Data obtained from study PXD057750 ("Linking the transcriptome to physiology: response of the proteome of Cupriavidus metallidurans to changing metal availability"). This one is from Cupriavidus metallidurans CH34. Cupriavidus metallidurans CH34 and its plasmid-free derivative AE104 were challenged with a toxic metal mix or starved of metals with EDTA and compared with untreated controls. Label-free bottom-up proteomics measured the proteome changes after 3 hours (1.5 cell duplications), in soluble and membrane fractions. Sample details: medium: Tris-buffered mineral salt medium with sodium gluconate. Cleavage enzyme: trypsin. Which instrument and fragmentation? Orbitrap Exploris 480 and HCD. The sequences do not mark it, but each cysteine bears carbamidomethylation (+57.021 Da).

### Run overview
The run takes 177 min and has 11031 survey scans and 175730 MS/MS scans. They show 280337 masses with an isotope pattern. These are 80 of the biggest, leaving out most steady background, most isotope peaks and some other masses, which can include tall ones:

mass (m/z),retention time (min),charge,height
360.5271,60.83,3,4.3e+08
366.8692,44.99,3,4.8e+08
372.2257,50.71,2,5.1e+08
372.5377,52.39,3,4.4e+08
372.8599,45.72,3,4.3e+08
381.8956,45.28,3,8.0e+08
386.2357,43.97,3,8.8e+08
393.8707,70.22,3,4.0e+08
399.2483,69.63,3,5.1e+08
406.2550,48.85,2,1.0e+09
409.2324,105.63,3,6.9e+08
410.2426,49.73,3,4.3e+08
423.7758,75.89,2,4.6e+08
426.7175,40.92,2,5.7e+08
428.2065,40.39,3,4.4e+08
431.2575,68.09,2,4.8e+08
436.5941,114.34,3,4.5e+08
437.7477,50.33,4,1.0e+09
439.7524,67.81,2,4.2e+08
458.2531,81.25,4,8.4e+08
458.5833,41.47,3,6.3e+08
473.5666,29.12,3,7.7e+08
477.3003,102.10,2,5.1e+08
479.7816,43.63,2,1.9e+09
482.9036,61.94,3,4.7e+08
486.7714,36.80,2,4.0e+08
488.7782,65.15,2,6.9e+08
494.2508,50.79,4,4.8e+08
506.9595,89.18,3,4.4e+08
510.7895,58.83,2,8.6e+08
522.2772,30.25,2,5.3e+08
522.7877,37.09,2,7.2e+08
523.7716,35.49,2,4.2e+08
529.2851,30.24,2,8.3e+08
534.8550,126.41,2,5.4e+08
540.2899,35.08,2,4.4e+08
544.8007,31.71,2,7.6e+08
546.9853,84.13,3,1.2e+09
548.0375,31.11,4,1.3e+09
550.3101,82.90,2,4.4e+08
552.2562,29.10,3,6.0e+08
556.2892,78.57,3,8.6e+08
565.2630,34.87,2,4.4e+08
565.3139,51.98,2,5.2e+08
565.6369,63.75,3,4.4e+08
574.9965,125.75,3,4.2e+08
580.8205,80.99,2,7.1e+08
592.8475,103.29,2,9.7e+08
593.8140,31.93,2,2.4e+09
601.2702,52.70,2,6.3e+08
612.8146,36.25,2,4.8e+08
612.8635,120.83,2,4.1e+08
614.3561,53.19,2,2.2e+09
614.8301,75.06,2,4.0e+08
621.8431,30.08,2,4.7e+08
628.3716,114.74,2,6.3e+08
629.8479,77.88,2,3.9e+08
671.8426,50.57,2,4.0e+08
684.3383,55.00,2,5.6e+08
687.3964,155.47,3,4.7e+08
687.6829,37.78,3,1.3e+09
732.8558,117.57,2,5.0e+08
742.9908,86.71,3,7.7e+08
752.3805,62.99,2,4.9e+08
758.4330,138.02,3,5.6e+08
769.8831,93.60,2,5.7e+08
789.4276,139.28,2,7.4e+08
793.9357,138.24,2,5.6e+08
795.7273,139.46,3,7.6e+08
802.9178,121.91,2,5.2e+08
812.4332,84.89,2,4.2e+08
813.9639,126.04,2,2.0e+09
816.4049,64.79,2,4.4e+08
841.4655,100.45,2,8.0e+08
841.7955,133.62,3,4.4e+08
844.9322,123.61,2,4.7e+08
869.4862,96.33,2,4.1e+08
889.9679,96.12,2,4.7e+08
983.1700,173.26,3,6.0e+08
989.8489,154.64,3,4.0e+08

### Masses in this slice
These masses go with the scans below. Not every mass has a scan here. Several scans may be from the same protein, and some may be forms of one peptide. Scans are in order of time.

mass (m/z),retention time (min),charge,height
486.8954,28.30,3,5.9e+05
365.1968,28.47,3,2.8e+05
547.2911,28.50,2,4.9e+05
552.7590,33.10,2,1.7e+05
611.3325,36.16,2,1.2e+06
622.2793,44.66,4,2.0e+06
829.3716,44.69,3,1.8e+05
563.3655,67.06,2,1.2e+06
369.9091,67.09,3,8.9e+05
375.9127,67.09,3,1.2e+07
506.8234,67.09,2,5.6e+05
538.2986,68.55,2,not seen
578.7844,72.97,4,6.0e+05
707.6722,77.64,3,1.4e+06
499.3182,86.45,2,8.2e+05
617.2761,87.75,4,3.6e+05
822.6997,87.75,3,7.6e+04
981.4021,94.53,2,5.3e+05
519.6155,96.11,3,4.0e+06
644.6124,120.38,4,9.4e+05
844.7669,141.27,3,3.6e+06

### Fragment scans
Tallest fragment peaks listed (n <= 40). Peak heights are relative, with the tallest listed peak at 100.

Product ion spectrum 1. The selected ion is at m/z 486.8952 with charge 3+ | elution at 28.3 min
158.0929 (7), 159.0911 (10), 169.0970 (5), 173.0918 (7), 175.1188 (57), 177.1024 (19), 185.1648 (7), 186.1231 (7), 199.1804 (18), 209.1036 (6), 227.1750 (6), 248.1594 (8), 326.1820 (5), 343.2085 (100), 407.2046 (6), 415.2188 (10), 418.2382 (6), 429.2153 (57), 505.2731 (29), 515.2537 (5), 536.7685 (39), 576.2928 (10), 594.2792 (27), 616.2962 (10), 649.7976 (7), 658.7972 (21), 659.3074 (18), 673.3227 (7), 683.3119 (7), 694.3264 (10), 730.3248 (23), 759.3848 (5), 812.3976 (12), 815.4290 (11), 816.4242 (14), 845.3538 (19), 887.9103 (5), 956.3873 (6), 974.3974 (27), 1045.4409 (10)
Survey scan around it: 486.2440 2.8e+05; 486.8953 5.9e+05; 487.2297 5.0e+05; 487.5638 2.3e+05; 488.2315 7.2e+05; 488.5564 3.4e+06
Suggested sequence: AAEDGWNTRDPAR (confidence 99%)
Assignments:
158.0929 7 y1-NH3
159.0911 10 imm. W
169.0970 5 internal-PA
173.0918 7 unknown
175.1188 57 y1
177.1024 19 unknown
185.1648 7 unknown
186.1231 7 unknown
199.1804 18 unknown
209.1036 6 unknown
227.1750 6 unknown
248.1594 8 unknown
326.1820 5 y3-NH3
343.2085 100 y3
407.2046 6 unknown
415.2188 10 y7 2+
418.2382 6 unknown
429.2153 57 unknown
505.2731 29 unknown
515.2537 5 unknown
536.7685 39 y9 2+
576.2928 10 unknown
594.2792 27 y10 2+
616.2962 10 unknown
649.7976 7 y11-H2O 2+
658.7972 21 y11 2+
659.3074 18 unknown
673.3227 7 unknown
683.3119 7 unknown
694.3264 10 y12 2+
730.3248 23 unknown
759.3848 5 unknown
812.3976 12 y7-NH3
815.4290 11 unknown
816.4242 14 unknown
845.3538 19 b8
887.9103 5 unknown
956.3873 6 unknown
974.3974 27 unknown
1045.4409 10 unknown

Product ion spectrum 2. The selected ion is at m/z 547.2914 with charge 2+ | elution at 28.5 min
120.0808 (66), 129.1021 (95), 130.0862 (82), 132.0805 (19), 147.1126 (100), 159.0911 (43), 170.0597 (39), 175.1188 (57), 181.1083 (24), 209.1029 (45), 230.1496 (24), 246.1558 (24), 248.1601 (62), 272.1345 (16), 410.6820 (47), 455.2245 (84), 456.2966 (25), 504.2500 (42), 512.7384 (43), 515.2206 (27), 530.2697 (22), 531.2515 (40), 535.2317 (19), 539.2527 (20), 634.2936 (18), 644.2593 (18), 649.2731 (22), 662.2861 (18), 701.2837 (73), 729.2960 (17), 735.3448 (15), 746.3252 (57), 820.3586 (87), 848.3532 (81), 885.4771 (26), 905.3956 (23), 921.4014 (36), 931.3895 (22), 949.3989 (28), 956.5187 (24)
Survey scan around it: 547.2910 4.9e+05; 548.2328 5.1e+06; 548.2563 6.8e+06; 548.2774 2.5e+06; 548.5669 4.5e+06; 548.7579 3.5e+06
Suggested sequence: HASINDAPIR (confidence 90%)
Assignments:
120.0808 66 unknown
129.1021 95 unknown
130.0862 82 unknown
132.0805 19 unknown
147.1126 100 unknown
159.0911 43 unknown
170.0597 39 unknown
175.1188 57 y1
181.1083 24 a2
209.1029 45 b2
230.1496 24 unknown
246.1558 24 unknown
248.1601 62 unknown
272.1345 16 unknown
410.6820 47 unknown
455.2245 84 unknown
456.2966 25 y4
504.2500 42 unknown
512.7384 43 unknown
515.2206 27 unknown
530.2697 22 unknown
531.2515 40 unknown
535.2317 19 unknown
539.2527 20 unknown
634.2936 18 unknown
644.2593 18 unknown
649.2731 22 unknown
662.2861 18 unknown
701.2837 73 unknown
729.2960 17 unknown
735.3448 15 unknown
746.3252 57 unknown
820.3586 87 unknown
848.3532 81 unknown
885.4771 26 y8
905.3956 23 unknown
921.4014 36 unknown
931.3895 22 unknown
949.3989 28 unknown
956.5187 24 y9

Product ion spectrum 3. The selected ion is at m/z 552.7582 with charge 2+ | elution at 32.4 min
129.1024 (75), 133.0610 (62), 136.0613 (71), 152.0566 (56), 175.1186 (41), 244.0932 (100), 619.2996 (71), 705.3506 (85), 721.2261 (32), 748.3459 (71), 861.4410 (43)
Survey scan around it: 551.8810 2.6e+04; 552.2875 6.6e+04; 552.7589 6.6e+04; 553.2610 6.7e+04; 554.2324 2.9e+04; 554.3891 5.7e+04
Suggested sequence: DQLEGNLCR (confidence 99%)
Assignments:
129.1024 75 unknown
133.0610 62 unknown
136.0613 71 unknown
152.0566 56 unknown
175.1186 41 y1
244.0932 100 b2
619.2996 71 y5
705.3506 85 unknown
721.2261 32 unknown
748.3459 71 y6
861.4410 43 y7

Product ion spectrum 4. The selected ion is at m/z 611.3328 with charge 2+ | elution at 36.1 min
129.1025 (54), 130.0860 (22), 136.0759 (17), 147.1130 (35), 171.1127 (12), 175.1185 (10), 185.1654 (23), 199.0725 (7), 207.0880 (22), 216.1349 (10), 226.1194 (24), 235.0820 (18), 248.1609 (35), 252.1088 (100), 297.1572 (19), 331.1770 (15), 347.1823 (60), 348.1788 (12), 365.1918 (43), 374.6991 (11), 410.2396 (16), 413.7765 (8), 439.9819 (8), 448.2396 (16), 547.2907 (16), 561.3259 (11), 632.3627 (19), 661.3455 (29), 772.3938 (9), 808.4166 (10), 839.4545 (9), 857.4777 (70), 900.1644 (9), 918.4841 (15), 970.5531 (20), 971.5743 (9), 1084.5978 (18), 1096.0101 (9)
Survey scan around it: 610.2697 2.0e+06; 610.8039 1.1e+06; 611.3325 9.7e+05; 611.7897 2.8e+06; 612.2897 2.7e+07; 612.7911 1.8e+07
Suggested sequence: HNLPQALAETK (confidence 99%)
Assignments:
129.1025 54 y1-H2O
130.0860 22 y1-NH3
136.0759 17 unknown
147.1130 35 y1
171.1127 12 unknown
175.1185 10 unknown
185.1654 23 unknown
199.0725 7 unknown
207.0880 22 unknown
216.1349 10 unknown
226.1194 24 internal-PQ
235.0820 18 b2-NH3
248.1609 35 y2
252.1088 100 b2
297.1572 19 internal-PQA
331.1770 15 b6 2+
347.1823 60 b3-H2O
348.1788 12 unknown
365.1918 43 b3
374.6991 11 unknown
410.2396 16 internal-LPQA
413.7765 8 unknown
439.9819 8 unknown
448.2396 16 y4
547.2907 16 unknown
561.3259 11 y5
632.3627 19 y6
661.3455 29 b6
772.3938 9 unknown
808.4166 10 unknown
839.4545 9 y8-H2O
857.4777 70 y8
900.1644 9 unknown
918.4841 15 unknown
970.5531 20 y9
971.5743 9 unknown
1084.5978 18 y10
1096.0101 9 unknown

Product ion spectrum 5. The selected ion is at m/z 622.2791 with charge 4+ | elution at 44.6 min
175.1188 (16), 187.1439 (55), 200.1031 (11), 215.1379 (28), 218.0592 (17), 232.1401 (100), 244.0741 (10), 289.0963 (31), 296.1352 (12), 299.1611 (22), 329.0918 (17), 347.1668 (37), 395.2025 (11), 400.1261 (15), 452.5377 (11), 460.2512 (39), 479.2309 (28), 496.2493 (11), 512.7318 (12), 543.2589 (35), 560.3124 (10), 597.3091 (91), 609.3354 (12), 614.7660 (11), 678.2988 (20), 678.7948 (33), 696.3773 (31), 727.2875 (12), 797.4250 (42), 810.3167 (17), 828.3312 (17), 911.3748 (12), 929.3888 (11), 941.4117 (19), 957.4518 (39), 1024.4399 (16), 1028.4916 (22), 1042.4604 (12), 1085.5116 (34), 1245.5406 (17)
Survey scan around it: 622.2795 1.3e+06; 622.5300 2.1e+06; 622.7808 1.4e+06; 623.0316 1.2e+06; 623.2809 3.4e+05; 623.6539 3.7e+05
Suggested sequence: LTGTHVGCDTAQCGACTVHLDGR (confidence 99%)
Assignments:
175.1188 16 y1
187.1439 55 a2
200.1031 11 internal-AQ
215.1379 28 b2
218.0592 17 internal-GC
232.1401 100 y2
244.0741 10 unknown
289.0963 31 internal-QC
296.1352 12 internal-GTH
299.1611 22 y5 2+
329.0918 17 unknown
347.1668 37 y3
395.2025 11 internal-GTHV
400.1261 15 unknown
452.5377 11 unknown
460.2512 39 y4
479.2309 28 y8 2+
496.2493 11 unknown
512.7318 12 b10-H2O 2+
543.2589 35 y10 2+
560.3124 10 unknown
597.3091 91 y5
609.3354 12 b6
614.7660 11 y11-NH3 2+
678.2988 20 y12-H2O 2+
678.7948 33 y12-NH3 2+
696.3773 31 y6
727.2875 12 unknown
797.4250 42 y7
810.3167 17 unknown
828.3312 17 unknown
911.3748 12 unknown
929.3888 11 unknown
941.4117 19 b9
957.4518 39 y8
1024.4399 16 b10-H2O
1028.4916 22 y9
1042.4604 12 b10
1085.5116 34 y10
1245.5406 17 y11

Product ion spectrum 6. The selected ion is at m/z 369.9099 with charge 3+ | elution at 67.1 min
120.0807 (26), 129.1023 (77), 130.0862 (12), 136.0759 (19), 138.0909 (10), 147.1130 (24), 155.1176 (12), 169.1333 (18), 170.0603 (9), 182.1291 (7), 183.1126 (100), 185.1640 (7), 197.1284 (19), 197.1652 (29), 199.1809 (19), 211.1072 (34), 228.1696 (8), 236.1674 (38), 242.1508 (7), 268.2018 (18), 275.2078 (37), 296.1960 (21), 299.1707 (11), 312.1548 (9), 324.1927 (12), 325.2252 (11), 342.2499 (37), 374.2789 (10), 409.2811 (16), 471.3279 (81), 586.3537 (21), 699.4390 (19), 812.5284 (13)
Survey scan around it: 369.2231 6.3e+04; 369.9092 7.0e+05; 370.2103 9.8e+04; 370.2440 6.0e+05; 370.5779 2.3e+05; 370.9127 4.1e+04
Suggested sequence: LT[Dehydrated]VLIDPVKK (confidence 85%); else something else (confidence 15%)
Assignments:
120.0807 26 unknown
129.1023 77 y1-H2O
130.0862 12 y1-NH3
136.0759 19 unknown
138.0909 10 unknown
147.1130 24 y1
155.1176 12 internal-T[Dehydrated]V-CO
169.1333 18 a2
170.0603 9 unknown
182.1291 7 unknown
183.1126 100 internal-T[Dehydrated]V
185.1640 7 unknown
197.1284 19 b2
197.1652 29 unknown
199.1809 19 unknown
211.1072 34 unknown
228.1696 8 internal-VK
236.1674 38 y4 2+
242.1508 7 unknown
268.2018 18 a3
275.2078 37 y2
296.1960 21 b3
299.1707 11 unknown
312.1548 9 internal-DPV
324.1927 12 unknown
325.2252 11 internal-PVK
342.2499 37 unknown
374.2789 10 y3
409.2811 16 b4
471.3279 81 y4
586.3537 21 y5
699.4390 19 y6
812.5284 13 y7

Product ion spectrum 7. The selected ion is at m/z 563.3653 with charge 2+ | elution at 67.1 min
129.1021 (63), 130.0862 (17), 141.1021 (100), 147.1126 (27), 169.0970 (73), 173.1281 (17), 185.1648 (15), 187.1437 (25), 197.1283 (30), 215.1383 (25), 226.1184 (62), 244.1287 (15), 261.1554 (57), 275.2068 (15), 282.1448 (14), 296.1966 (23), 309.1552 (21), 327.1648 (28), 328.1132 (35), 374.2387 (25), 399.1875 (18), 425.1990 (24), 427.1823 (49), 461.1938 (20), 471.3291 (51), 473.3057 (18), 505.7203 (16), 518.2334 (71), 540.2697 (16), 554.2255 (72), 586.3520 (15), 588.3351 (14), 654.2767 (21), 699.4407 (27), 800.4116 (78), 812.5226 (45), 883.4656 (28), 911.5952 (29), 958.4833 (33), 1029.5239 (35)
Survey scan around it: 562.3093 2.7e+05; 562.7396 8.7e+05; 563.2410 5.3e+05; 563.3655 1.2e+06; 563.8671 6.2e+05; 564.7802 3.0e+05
Relative to scan 6, the neutral mass is about 18.01 Da heavier. Shared peaks include that scan's y1, y2, y4, y5, y6 and y7. Moved by the same mass: scan 6's b2 to 215.1383.
Suggested sequence: LTVLIDPVKK (confidence 99%)
Assignments:
129.1021 63 y1-H2O
130.0862 17 y1-NH3
141.1021 100 unknown
147.1126 27 y1
169.0970 73 unknown
173.1281 17 unknown
185.1648 15 unknown
187.1437 25 a2
197.1283 30 b2-H2O
215.1383 25 b2
226.1184 62 unknown
244.1287 15 unknown
261.1554 57 unknown
275.2068 15 y2
282.1448 14 unknown
296.1966 23 b3-H2O
309.1552 21 unknown
327.1648 28 unknown
328.1132 35 unknown
374.2387 25 unknown
399.1875 18 unknown
425.1990 24 unknown
427.1823 49 unknown
461.1938 20 unknown
471.3291 51 y4
473.3057 18 unknown
505.7203 16 unknown
518.2334 71 unknown
540.2697 16 unknown
554.2255 72 unknown
586.3520 15 y5
588.3351 14 unknown
654.2767 21 unknown
699.4407 27 y6
800.4116 78 unknown
812.5226 45 y7
883.4656 28 unknown
911.5952 29 y8
958.4833 33 unknown
1029.5239 35 unknown

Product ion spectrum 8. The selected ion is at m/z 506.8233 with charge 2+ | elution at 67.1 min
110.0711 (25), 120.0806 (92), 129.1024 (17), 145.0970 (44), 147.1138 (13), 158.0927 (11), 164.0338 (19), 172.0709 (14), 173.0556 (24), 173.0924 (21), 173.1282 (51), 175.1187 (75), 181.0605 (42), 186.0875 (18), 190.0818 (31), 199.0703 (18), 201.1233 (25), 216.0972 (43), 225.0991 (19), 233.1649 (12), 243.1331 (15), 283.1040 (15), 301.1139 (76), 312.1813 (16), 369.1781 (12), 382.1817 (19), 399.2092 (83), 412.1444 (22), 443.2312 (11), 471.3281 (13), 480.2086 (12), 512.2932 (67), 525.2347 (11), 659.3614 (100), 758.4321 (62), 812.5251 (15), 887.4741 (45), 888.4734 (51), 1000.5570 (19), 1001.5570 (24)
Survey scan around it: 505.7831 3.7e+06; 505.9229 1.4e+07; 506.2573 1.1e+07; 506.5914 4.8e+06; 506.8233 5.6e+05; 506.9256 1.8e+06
Suggested sequence: TVLIDPVKK (confidence 35%); else something else (confidence 65%)
Assignments:
110.0711 25 unknown
120.0806 92 unknown
129.1024 17 y1-H2O
145.0970 44 unknown
147.1138 13 y1
158.0927 11 unknown
164.0338 19 unknown
172.0709 14 unknown
173.0556 24 unknown
173.0924 21 unknown
173.1282 51 a2
175.1187 75 unknown
181.0605 42 unknown
186.0875 18 unknown
190.0818 31 unknown
199.0703 18 unknown
201.1233 25 b2
216.0972 43 unknown
225.0991 19 unknown
233.1649 12 unknown
243.1331 15 unknown
283.1040 15 unknown
301.1139 76 unknown
312.1813 16 unknown
369.1781 12 unknown
382.1817 19 unknown
399.2092 83 unknown
412.1444 22 unknown
443.2312 11 unknown
471.3281 13 y4
480.2086 12 unknown
512.2932 67 unknown
525.2347 11 unknown
659.3614 100 unknown
758.4321 62 unknown
812.5251 15 y7
887.4741 45 unknown
888.4734 51 unknown
1000.5570 19 unknown
1001.5570 24 unknown

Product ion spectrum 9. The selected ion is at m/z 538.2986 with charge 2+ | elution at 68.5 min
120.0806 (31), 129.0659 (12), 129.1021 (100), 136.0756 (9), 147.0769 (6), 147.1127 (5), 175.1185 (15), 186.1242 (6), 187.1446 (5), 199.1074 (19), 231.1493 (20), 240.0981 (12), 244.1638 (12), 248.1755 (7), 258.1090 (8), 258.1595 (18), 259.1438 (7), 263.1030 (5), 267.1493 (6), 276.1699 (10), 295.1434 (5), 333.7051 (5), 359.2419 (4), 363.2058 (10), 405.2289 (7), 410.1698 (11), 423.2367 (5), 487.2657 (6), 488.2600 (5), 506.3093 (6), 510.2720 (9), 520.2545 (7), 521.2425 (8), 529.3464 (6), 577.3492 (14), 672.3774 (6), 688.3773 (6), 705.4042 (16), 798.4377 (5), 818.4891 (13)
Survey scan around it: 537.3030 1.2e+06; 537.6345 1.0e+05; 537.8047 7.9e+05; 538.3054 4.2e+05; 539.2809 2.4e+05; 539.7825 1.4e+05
Suggested sequence: EQIQAFLAR (confidence 99%)
Assignments:
120.0806 31 imm. F
129.0659 12 unknown
129.1021 100 unknown
136.0756 9 unknown
147.0769 6 unknown
147.1127 5 unknown
175.1185 15 y1
186.1242 6 unknown
187.1446 5 unknown
199.1074 19 unknown
231.1493 20 unknown
240.0981 12 b2-H2O
244.1638 12 unknown
248.1755 7 unknown
258.1090 8 b2
258.1595 18 unknown
259.1438 7 unknown
263.1030 5 unknown
267.1493 6 unknown
276.1699 10 unknown
295.1434 5 unknown
333.7051 5 unknown
359.2419 4 y3
363.2058 10 unknown
405.2289 7 unknown
410.1698 11 unknown
423.2367 5 unknown
487.2657 6 unknown
488.2600 5 unknown
506.3093 6 y4
510.2720 9 unknown
520.2545 7 unknown
521.2425 8 unknown
529.3464 6 unknown
577.3492 14 y5
672.3774 6 unknown
688.3773 6 y6-NH3
705.4042 16 y6
798.4377 5 unknown
818.4891 13 y7

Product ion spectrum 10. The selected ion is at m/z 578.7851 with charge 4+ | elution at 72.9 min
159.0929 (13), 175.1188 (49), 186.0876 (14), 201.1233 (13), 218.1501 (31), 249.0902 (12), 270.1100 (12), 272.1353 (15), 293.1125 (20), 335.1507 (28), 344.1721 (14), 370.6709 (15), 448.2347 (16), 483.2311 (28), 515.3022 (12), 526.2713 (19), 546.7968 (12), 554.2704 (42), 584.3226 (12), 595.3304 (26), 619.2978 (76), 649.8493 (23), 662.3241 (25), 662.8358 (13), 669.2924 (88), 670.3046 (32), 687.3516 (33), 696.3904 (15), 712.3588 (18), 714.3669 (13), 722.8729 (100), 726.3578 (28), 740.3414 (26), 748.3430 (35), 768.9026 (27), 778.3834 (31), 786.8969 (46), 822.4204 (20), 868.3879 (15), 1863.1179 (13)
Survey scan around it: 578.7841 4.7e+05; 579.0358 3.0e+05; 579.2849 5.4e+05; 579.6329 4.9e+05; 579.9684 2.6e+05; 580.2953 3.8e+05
Against scan 3, this peptide measures about 1207.61 Da heavier. Shared peaks include that scan's y1, y5 and y6.
Suggested sequence: DRPNADAQAIRDQLEGNLCR (confidence 99%)
Assignments:
159.0929 13 unknown
175.1188 49 y1
186.0876 14 internal-NA
201.1233 13 unknown
218.1501 31 unknown
249.0902 12 unknown
270.1100 12 unknown
272.1353 15 b2
293.1125 20 unknown
335.1507 28 y2
344.1721 14 unknown
370.6709 15 b7 2+
448.2347 16 y3
483.2311 28 b4
515.3022 12 unknown
526.2713 19 a5
546.7968 12 unknown
554.2704 42 b5
584.3226 12 unknown
595.3304 26 unknown
619.2978 76 y5
649.8493 23 unknown
662.3241 25 b12 2+
662.8358 13 unknown
669.2924 88 b6
670.3046 32 unknown
687.3516 33 y11 2+
696.3904 15 unknown
712.3588 18 unknown
714.3669 13 y12-NH3 2+
722.8729 100 y12 2+
726.3578 28 b13 2+
740.3414 26 b7
748.3430 35 y6
768.9026 27 unknown
778.3834 31 y13-NH3 2+
786.8969 46 y13 2+
822.4204 20 y14 2+
868.3879 15 b8
1863.1179 13 unknown

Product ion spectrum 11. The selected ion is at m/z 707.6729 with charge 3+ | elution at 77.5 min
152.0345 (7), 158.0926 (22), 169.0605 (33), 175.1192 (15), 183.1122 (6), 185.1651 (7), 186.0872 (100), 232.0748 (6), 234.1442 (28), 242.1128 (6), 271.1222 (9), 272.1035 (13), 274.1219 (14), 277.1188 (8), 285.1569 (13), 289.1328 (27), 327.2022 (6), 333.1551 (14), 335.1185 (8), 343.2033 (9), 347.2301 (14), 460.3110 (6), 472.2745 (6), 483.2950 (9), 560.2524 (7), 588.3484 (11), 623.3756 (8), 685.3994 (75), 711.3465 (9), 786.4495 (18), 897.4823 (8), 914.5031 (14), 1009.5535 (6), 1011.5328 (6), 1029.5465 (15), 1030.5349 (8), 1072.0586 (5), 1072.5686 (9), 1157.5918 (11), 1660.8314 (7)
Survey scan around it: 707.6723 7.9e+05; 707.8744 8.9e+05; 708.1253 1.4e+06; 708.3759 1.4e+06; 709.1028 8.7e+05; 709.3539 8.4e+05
Suggested sequence: NAFESLCAAQDQTPSQVVR (confidence 99%)
Assignments:
152.0345 7 unknown
158.0926 22 a2
169.0605 33 b2-NH3
175.1192 15 y1
183.1122 6 unknown
185.1651 7 unknown
186.0872 100 b2
232.0748 6 internal-CA
234.1442 28 unknown
242.1128 6 unknown
271.1222 9 unknown
272.1035 13 unknown
274.1219 14 internal-LC
277.1188 8 internal-FE
285.1569 13 unknown
289.1328 27 unknown
327.2022 6 internal-QVV
333.1551 14 b3
335.1185 8 unknown
343.2033 9 y6 2+
347.2301 14 unknown
460.3110 6 unknown
472.2745 6 unknown
483.2950 9 unknown
560.2524 7 unknown
588.3484 11 y5
623.3756 8 unknown
685.3994 75 y6
711.3465 9 unknown
786.4495 18 y7
897.4823 8 y8-NH3
914.5031 14 y8
1009.5535 6 unknown
1011.5328 6 y9-H2O
1029.5465 15 unknown
1030.5349 8 unknown
1072.0586 5 unknown
1072.5686 9 unknown
1157.5918 11 y10
1660.8314 7 unknown

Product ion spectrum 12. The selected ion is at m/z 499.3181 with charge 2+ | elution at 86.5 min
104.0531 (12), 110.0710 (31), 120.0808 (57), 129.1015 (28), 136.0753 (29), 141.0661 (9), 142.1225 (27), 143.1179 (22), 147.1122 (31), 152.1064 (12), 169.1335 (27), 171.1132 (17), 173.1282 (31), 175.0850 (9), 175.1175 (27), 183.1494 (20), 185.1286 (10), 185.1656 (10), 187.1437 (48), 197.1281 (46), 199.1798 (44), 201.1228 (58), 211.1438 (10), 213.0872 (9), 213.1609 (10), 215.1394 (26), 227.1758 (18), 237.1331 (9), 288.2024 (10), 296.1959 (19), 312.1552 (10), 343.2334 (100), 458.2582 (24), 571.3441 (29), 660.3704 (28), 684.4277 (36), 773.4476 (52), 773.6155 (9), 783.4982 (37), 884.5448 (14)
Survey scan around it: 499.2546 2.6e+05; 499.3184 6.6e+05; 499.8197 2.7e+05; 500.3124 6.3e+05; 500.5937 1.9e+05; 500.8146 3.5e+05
Compared with scan 7, the neutral mass is about 128.09 Da lighter. Shared peaks include that scan's b2 and y1. Moved by the same mass: scan 7's y4 to 343.2334 (y3 here), y5 to 458.2582 (y4 here), y6 to 571.3441 (y5 here), y7 to 684.4277 (y6 here), y8 to 783.4982 (y7 here).
Suggested sequence: LTVLIDPVK (confidence 99%)
Assignments:
104.0531 12 unknown
110.0710 31 unknown
120.0808 57 unknown
129.1015 28 y1-H2O
136.0753 29 unknown
141.0661 9 unknown
142.1225 27 unknown
143.1179 22 unknown
147.1122 31 y1
152.1064 12 unknown
169.1335 27 unknown
171.1132 17 unknown
173.1282 31 unknown
175.0850 9 unknown
175.1175 27 unknown
183.1494 20 unknown
185.1286 10 unknown
185.1656 10 unknown
187.1437 48 a2
197.1281 46 b2-H2O
199.1798 44 unknown
201.1228 58 unknown
211.1438 10 unknown
213.0872 9 unknown
213.1609 10 unknown
215.1394 26 b2
227.1758 18 unknown
237.1331 9 unknown
288.2024 10 unknown
296.1959 19 b3-H2O
312.1552 10 internal-DPV
343.2334 100 y3
458.2582 24 y4
571.3441 29 y5
660.3704 28 unknown
684.4277 36 y6
773.4476 52 unknown
773.6155 9 unknown
783.4982 37 y7
884.5448 14 y8

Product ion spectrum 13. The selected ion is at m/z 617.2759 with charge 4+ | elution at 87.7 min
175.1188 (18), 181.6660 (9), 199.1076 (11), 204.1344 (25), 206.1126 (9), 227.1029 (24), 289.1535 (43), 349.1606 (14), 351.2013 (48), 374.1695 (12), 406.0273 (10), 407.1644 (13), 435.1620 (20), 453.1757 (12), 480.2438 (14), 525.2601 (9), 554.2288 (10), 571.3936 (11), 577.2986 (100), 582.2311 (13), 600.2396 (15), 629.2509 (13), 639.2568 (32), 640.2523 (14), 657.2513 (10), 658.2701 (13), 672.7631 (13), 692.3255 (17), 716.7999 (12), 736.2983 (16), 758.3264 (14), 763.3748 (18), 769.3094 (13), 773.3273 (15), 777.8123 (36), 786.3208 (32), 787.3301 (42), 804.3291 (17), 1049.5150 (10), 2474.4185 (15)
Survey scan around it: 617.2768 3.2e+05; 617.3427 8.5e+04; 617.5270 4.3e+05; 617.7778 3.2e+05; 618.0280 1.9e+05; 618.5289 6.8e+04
Suggested sequence: EGEHFGFPYCHAGTIADPEFGK (confidence 99%)
Assignments:
175.1188 18 unknown
181.6660 9 unknown
199.1076 11 internal-PE-CO
204.1344 25 y2
206.1126 9 unknown
227.1029 24 internal-PE
289.1535 43 y5 2+
349.1606 14 unknown
351.2013 48 y3
374.1695 12 internal-PEF
406.0273 10 unknown
407.1644 13 unknown
435.1620 20 b4-H2O
453.1757 12 b4
480.2438 14 y4
525.2601 9 unknown
554.2288 10 unknown
571.3936 11 unknown
577.2986 100 y5
582.2311 13 b5-H2O
600.2396 15 b5
629.2509 13 internal-PYCHA
639.2568 32 b6-H2O
640.2523 14 unknown
657.2513 10 b6
658.2701 13 unknown
672.7631 13 unknown
692.3255 17 y6
716.7999 12 b12 2+
736.2983 16 b13-H2O 2+
758.3264 14 unknown
763.3748 18 y7
769.3094 13 unknown
773.3273 15 unknown
777.8123 36 unknown
786.3208 32 b7-H2O
787.3301 42 unknown
804.3291 17 b7
1049.5150 10 unknown
2474.4185 15 unknown

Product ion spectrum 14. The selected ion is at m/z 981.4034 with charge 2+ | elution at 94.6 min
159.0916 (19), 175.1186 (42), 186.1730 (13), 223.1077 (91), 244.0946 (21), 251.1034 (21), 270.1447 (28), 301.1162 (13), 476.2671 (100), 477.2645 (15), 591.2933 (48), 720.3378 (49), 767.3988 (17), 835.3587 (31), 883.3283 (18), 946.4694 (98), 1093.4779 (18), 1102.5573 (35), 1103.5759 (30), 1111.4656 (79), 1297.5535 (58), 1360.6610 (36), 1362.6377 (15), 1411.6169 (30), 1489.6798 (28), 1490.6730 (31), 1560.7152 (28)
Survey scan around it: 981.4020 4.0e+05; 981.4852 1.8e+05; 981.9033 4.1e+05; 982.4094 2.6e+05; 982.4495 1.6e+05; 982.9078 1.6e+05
Suggested sequence: SYGNENWEFDEN[Deamidated]GLMR (confidence 99%)
Assignments:
159.0916 19 imm. W
175.1186 42 y1
186.1730 13 unknown
223.1077 91 a2
244.0946 21 internal-NE
251.1034 21 b2
270.1447 28 unknown
301.1162 13 internal-GNE
476.2671 100 y4
477.2645 15 unknown
591.2933 48 y5
720.3378 49 y6
767.3988 17 unknown
835.3587 31 y7
883.3283 18 unknown
946.4694 98 unknown
1093.4779 18 y9-H2O
1102.5573 35 unknown
1103.5759 30 unknown
1111.4656 79 y9
1297.5535 58 y10
1360.6610 36 unknown
1362.6377 15 unknown
1411.6169 30 y11
1489.6798 28 unknown
1490.6730 31 unknown
1560.7152 28 unknown

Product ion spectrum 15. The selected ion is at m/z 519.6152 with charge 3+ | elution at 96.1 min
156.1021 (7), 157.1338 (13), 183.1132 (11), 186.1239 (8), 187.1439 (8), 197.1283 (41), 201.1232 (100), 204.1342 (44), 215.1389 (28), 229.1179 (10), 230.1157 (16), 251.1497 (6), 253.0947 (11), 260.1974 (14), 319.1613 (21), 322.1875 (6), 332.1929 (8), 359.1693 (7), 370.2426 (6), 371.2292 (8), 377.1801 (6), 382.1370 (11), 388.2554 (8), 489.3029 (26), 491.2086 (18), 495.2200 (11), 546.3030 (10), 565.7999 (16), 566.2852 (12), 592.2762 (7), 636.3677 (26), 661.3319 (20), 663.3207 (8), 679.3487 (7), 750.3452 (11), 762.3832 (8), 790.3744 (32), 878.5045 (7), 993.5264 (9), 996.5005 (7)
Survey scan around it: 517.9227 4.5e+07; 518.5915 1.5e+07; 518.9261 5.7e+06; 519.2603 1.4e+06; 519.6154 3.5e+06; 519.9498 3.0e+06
Suggested sequence: ELALHDELFTQLK (confidence 99%)
Assignments:
156.1021 7 unknown
157.1338 13 unknown
183.1132 11 unknown
186.1239 8 unknown
187.1439 8 unknown
197.1283 41 unknown
201.1232 100 unknown
204.1342 44 unknown
215.1389 28 a2
229.1179 10 unknown
230.1157 16 unknown
251.1497 6 unknown
253.0947 11 unknown
260.1974 14 y2
319.1613 21 unknown
322.1875 6 internal-ALH
332.1929 8 unknown
359.1693 7 internal-FTQ-H2O
370.2426 6 y3-H2O
371.2292 8 y3-NH3
377.1801 6 internal-FTQ
382.1370 11 internal-HDE
388.2554 8 y3
489.3029 26 y4
491.2086 18 unknown
495.2200 11 internal-LHDE
546.3030 10 b5-H2O
565.7999 16 y9 2+
566.2852 12 unknown
592.2762 7 unknown
636.3677 26 y5
661.3319 20 b6-H2O
663.3207 8 unknown
679.3487 7 b6
750.3452 11 unknown
762.3832 8 unknown
790.3744 32 b7-H2O
878.5045 7 y7
993.5264 9 y8
996.5005 7 unknown

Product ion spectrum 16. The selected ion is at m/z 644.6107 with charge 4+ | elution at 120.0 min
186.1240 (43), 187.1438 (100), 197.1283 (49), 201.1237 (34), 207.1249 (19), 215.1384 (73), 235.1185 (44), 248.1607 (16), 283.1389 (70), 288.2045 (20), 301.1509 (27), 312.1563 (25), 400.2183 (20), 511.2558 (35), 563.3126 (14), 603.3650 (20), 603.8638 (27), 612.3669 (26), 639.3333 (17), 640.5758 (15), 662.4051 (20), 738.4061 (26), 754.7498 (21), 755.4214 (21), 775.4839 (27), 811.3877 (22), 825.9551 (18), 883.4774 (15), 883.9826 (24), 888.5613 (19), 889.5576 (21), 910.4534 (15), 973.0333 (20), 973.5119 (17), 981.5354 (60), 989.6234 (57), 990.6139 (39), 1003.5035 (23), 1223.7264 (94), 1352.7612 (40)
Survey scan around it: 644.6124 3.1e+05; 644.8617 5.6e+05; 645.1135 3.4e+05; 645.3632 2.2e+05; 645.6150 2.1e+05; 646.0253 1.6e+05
Suggested sequence: LTVN[Deamidated]GKPVDAQVEPHTLLVQFLR (confidence 90%)
Assignments:
186.1240 43 internal-GK
187.1438 100 a2
197.1283 49 b2-H2O
201.1237 34 internal-TV
207.1249 19 internal-PH-CO
215.1384 73 b2
235.1185 44 internal-PH
248.1607 16 unknown
283.1389 70 unknown
288.2045 20 y2
301.1509 27 internal-N[Deamidated]GK
312.1563 25 internal-PVD
400.2183 20 internal-VN[Deamidated]GK
511.2558 35 unknown
563.3126 14 unknown
603.3650 20 y10-H2O 2+
603.8638 27 y10-NH3 2+
612.3669 26 y10 2+
639.3333 17 unknown
640.5758 15 unknown
662.4051 20 y5
738.4061 26 unknown
754.7498 21 y20 3+
755.4214 21 unknown
775.4839 27 y6
811.3877 22 unknown
825.9551 18 y14 2+
883.4774 15 y15 2+
883.9826 24 y15 2+ 13C
888.5613 19 y7
889.5576 21 y7 13C
910.4534 15 unknown
973.0333 20 y17-NH3 2+
973.5119 17 unknown
981.5354 60 y17 2+
989.6234 57 y8
990.6139 39 unknown
1003.5035 23 unknown
1223.7264 94 y10
1352.7612 40 y11

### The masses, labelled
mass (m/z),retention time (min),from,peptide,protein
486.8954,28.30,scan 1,AAEDGWNTRDPAR,Nuclear transport factor 2 family protein (Q1LDM1)
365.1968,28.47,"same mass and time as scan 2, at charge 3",HASINDAPIR,Nuclear transport factor 2 family protein (Q1LDM1)
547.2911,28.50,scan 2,HASINDAPIR,Nuclear transport factor 2 family protein (Q1LDM1)
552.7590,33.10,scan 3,DQLEGNLCR,coxS
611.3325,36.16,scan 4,HNLPQALAETK,pckG
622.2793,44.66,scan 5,LTGTHVGCDTAQCGACTVHLDGR,coxS
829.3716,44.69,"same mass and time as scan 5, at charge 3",LTGTHVGCDTAQCGACTVHLDGR,coxS
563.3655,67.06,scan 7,LTVLIDPVKK,Transcriptional regulator CopG family (Q1LE99)
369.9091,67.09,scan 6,LT[Dehydrated]VLIDPVKK,Transcriptional regulator CopG family (Q1LE99)
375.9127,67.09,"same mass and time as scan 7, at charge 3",LTVLIDPVKK,Transcriptional regulator CopG family (Q1LE99)
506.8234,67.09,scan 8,TVLIDPVKK (only a guess),"Transcriptional regulator CopG family (Q1LE99), if the peptide is right"
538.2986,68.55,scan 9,EQIQAFLAR,Nuclear transport factor 2 family protein (Q1LDM1)
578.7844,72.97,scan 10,DRPNADAQAIRDQLEGNLCR,coxS
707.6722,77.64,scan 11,NAFESLCAAQDQTPSQVVR,Transcriptional regulator CopG family (Q1LE99)
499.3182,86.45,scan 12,LTVLIDPVK,Transcriptional regulator CopG family (Q1LE99)
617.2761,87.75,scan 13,EGEHFGFPYCHAGTIADPEFGK,Soluble quinoprotein glucose/sorbosone dehydrogenase (Q1LQE3)
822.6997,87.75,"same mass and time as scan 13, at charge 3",EGEHFGFPYCHAGTIADPEFGK,Soluble quinoprotein glucose/sorbosone dehydrogenase (Q1LQE3)
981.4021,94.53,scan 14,SYGNENWEFDEN[Deamidated]GLMR,Nuclear transport factor 2 family protein (Q1LDM1)
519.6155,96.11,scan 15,ELALHDELFTQLK,pckG
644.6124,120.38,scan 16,LTVN[Deamidated]GKPVDAQVEPHTLLVQFLR,coxS
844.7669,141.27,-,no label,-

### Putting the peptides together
- Scans 1, 2, 9 and 14: 4 peptides of Nuclear transport factor 2 family protein (Rmet_4893, Q1LDM1). These scans cover residues 25-37, 59-67, 107-122 and 125-134 of its 159 residues.
- Scans 3, 5, 10 and 16: 4 peptides of Carbon monoxide dehydrogenase, 2Fe-2S iron-sulfur small subunit (coxS, Q1LRH5). These scans cover residues 16-38, 43-65 and 126-145 of its 173 residues.
- Scans 4 and 15: 2 peptides of Phosphoenolpyruvate carboxykinase [GTP] (pckG, Q1LHC7). These scans cover residues 586-609 of its 618 residues.
- Scans 6, 7, 11 and 12: 3 peptides of Transcriptional regulator CopG family (Rmet_4665, Q1LE99). These scans cover residues 21-49 of its 73 residues. Scan 8 may belong here too.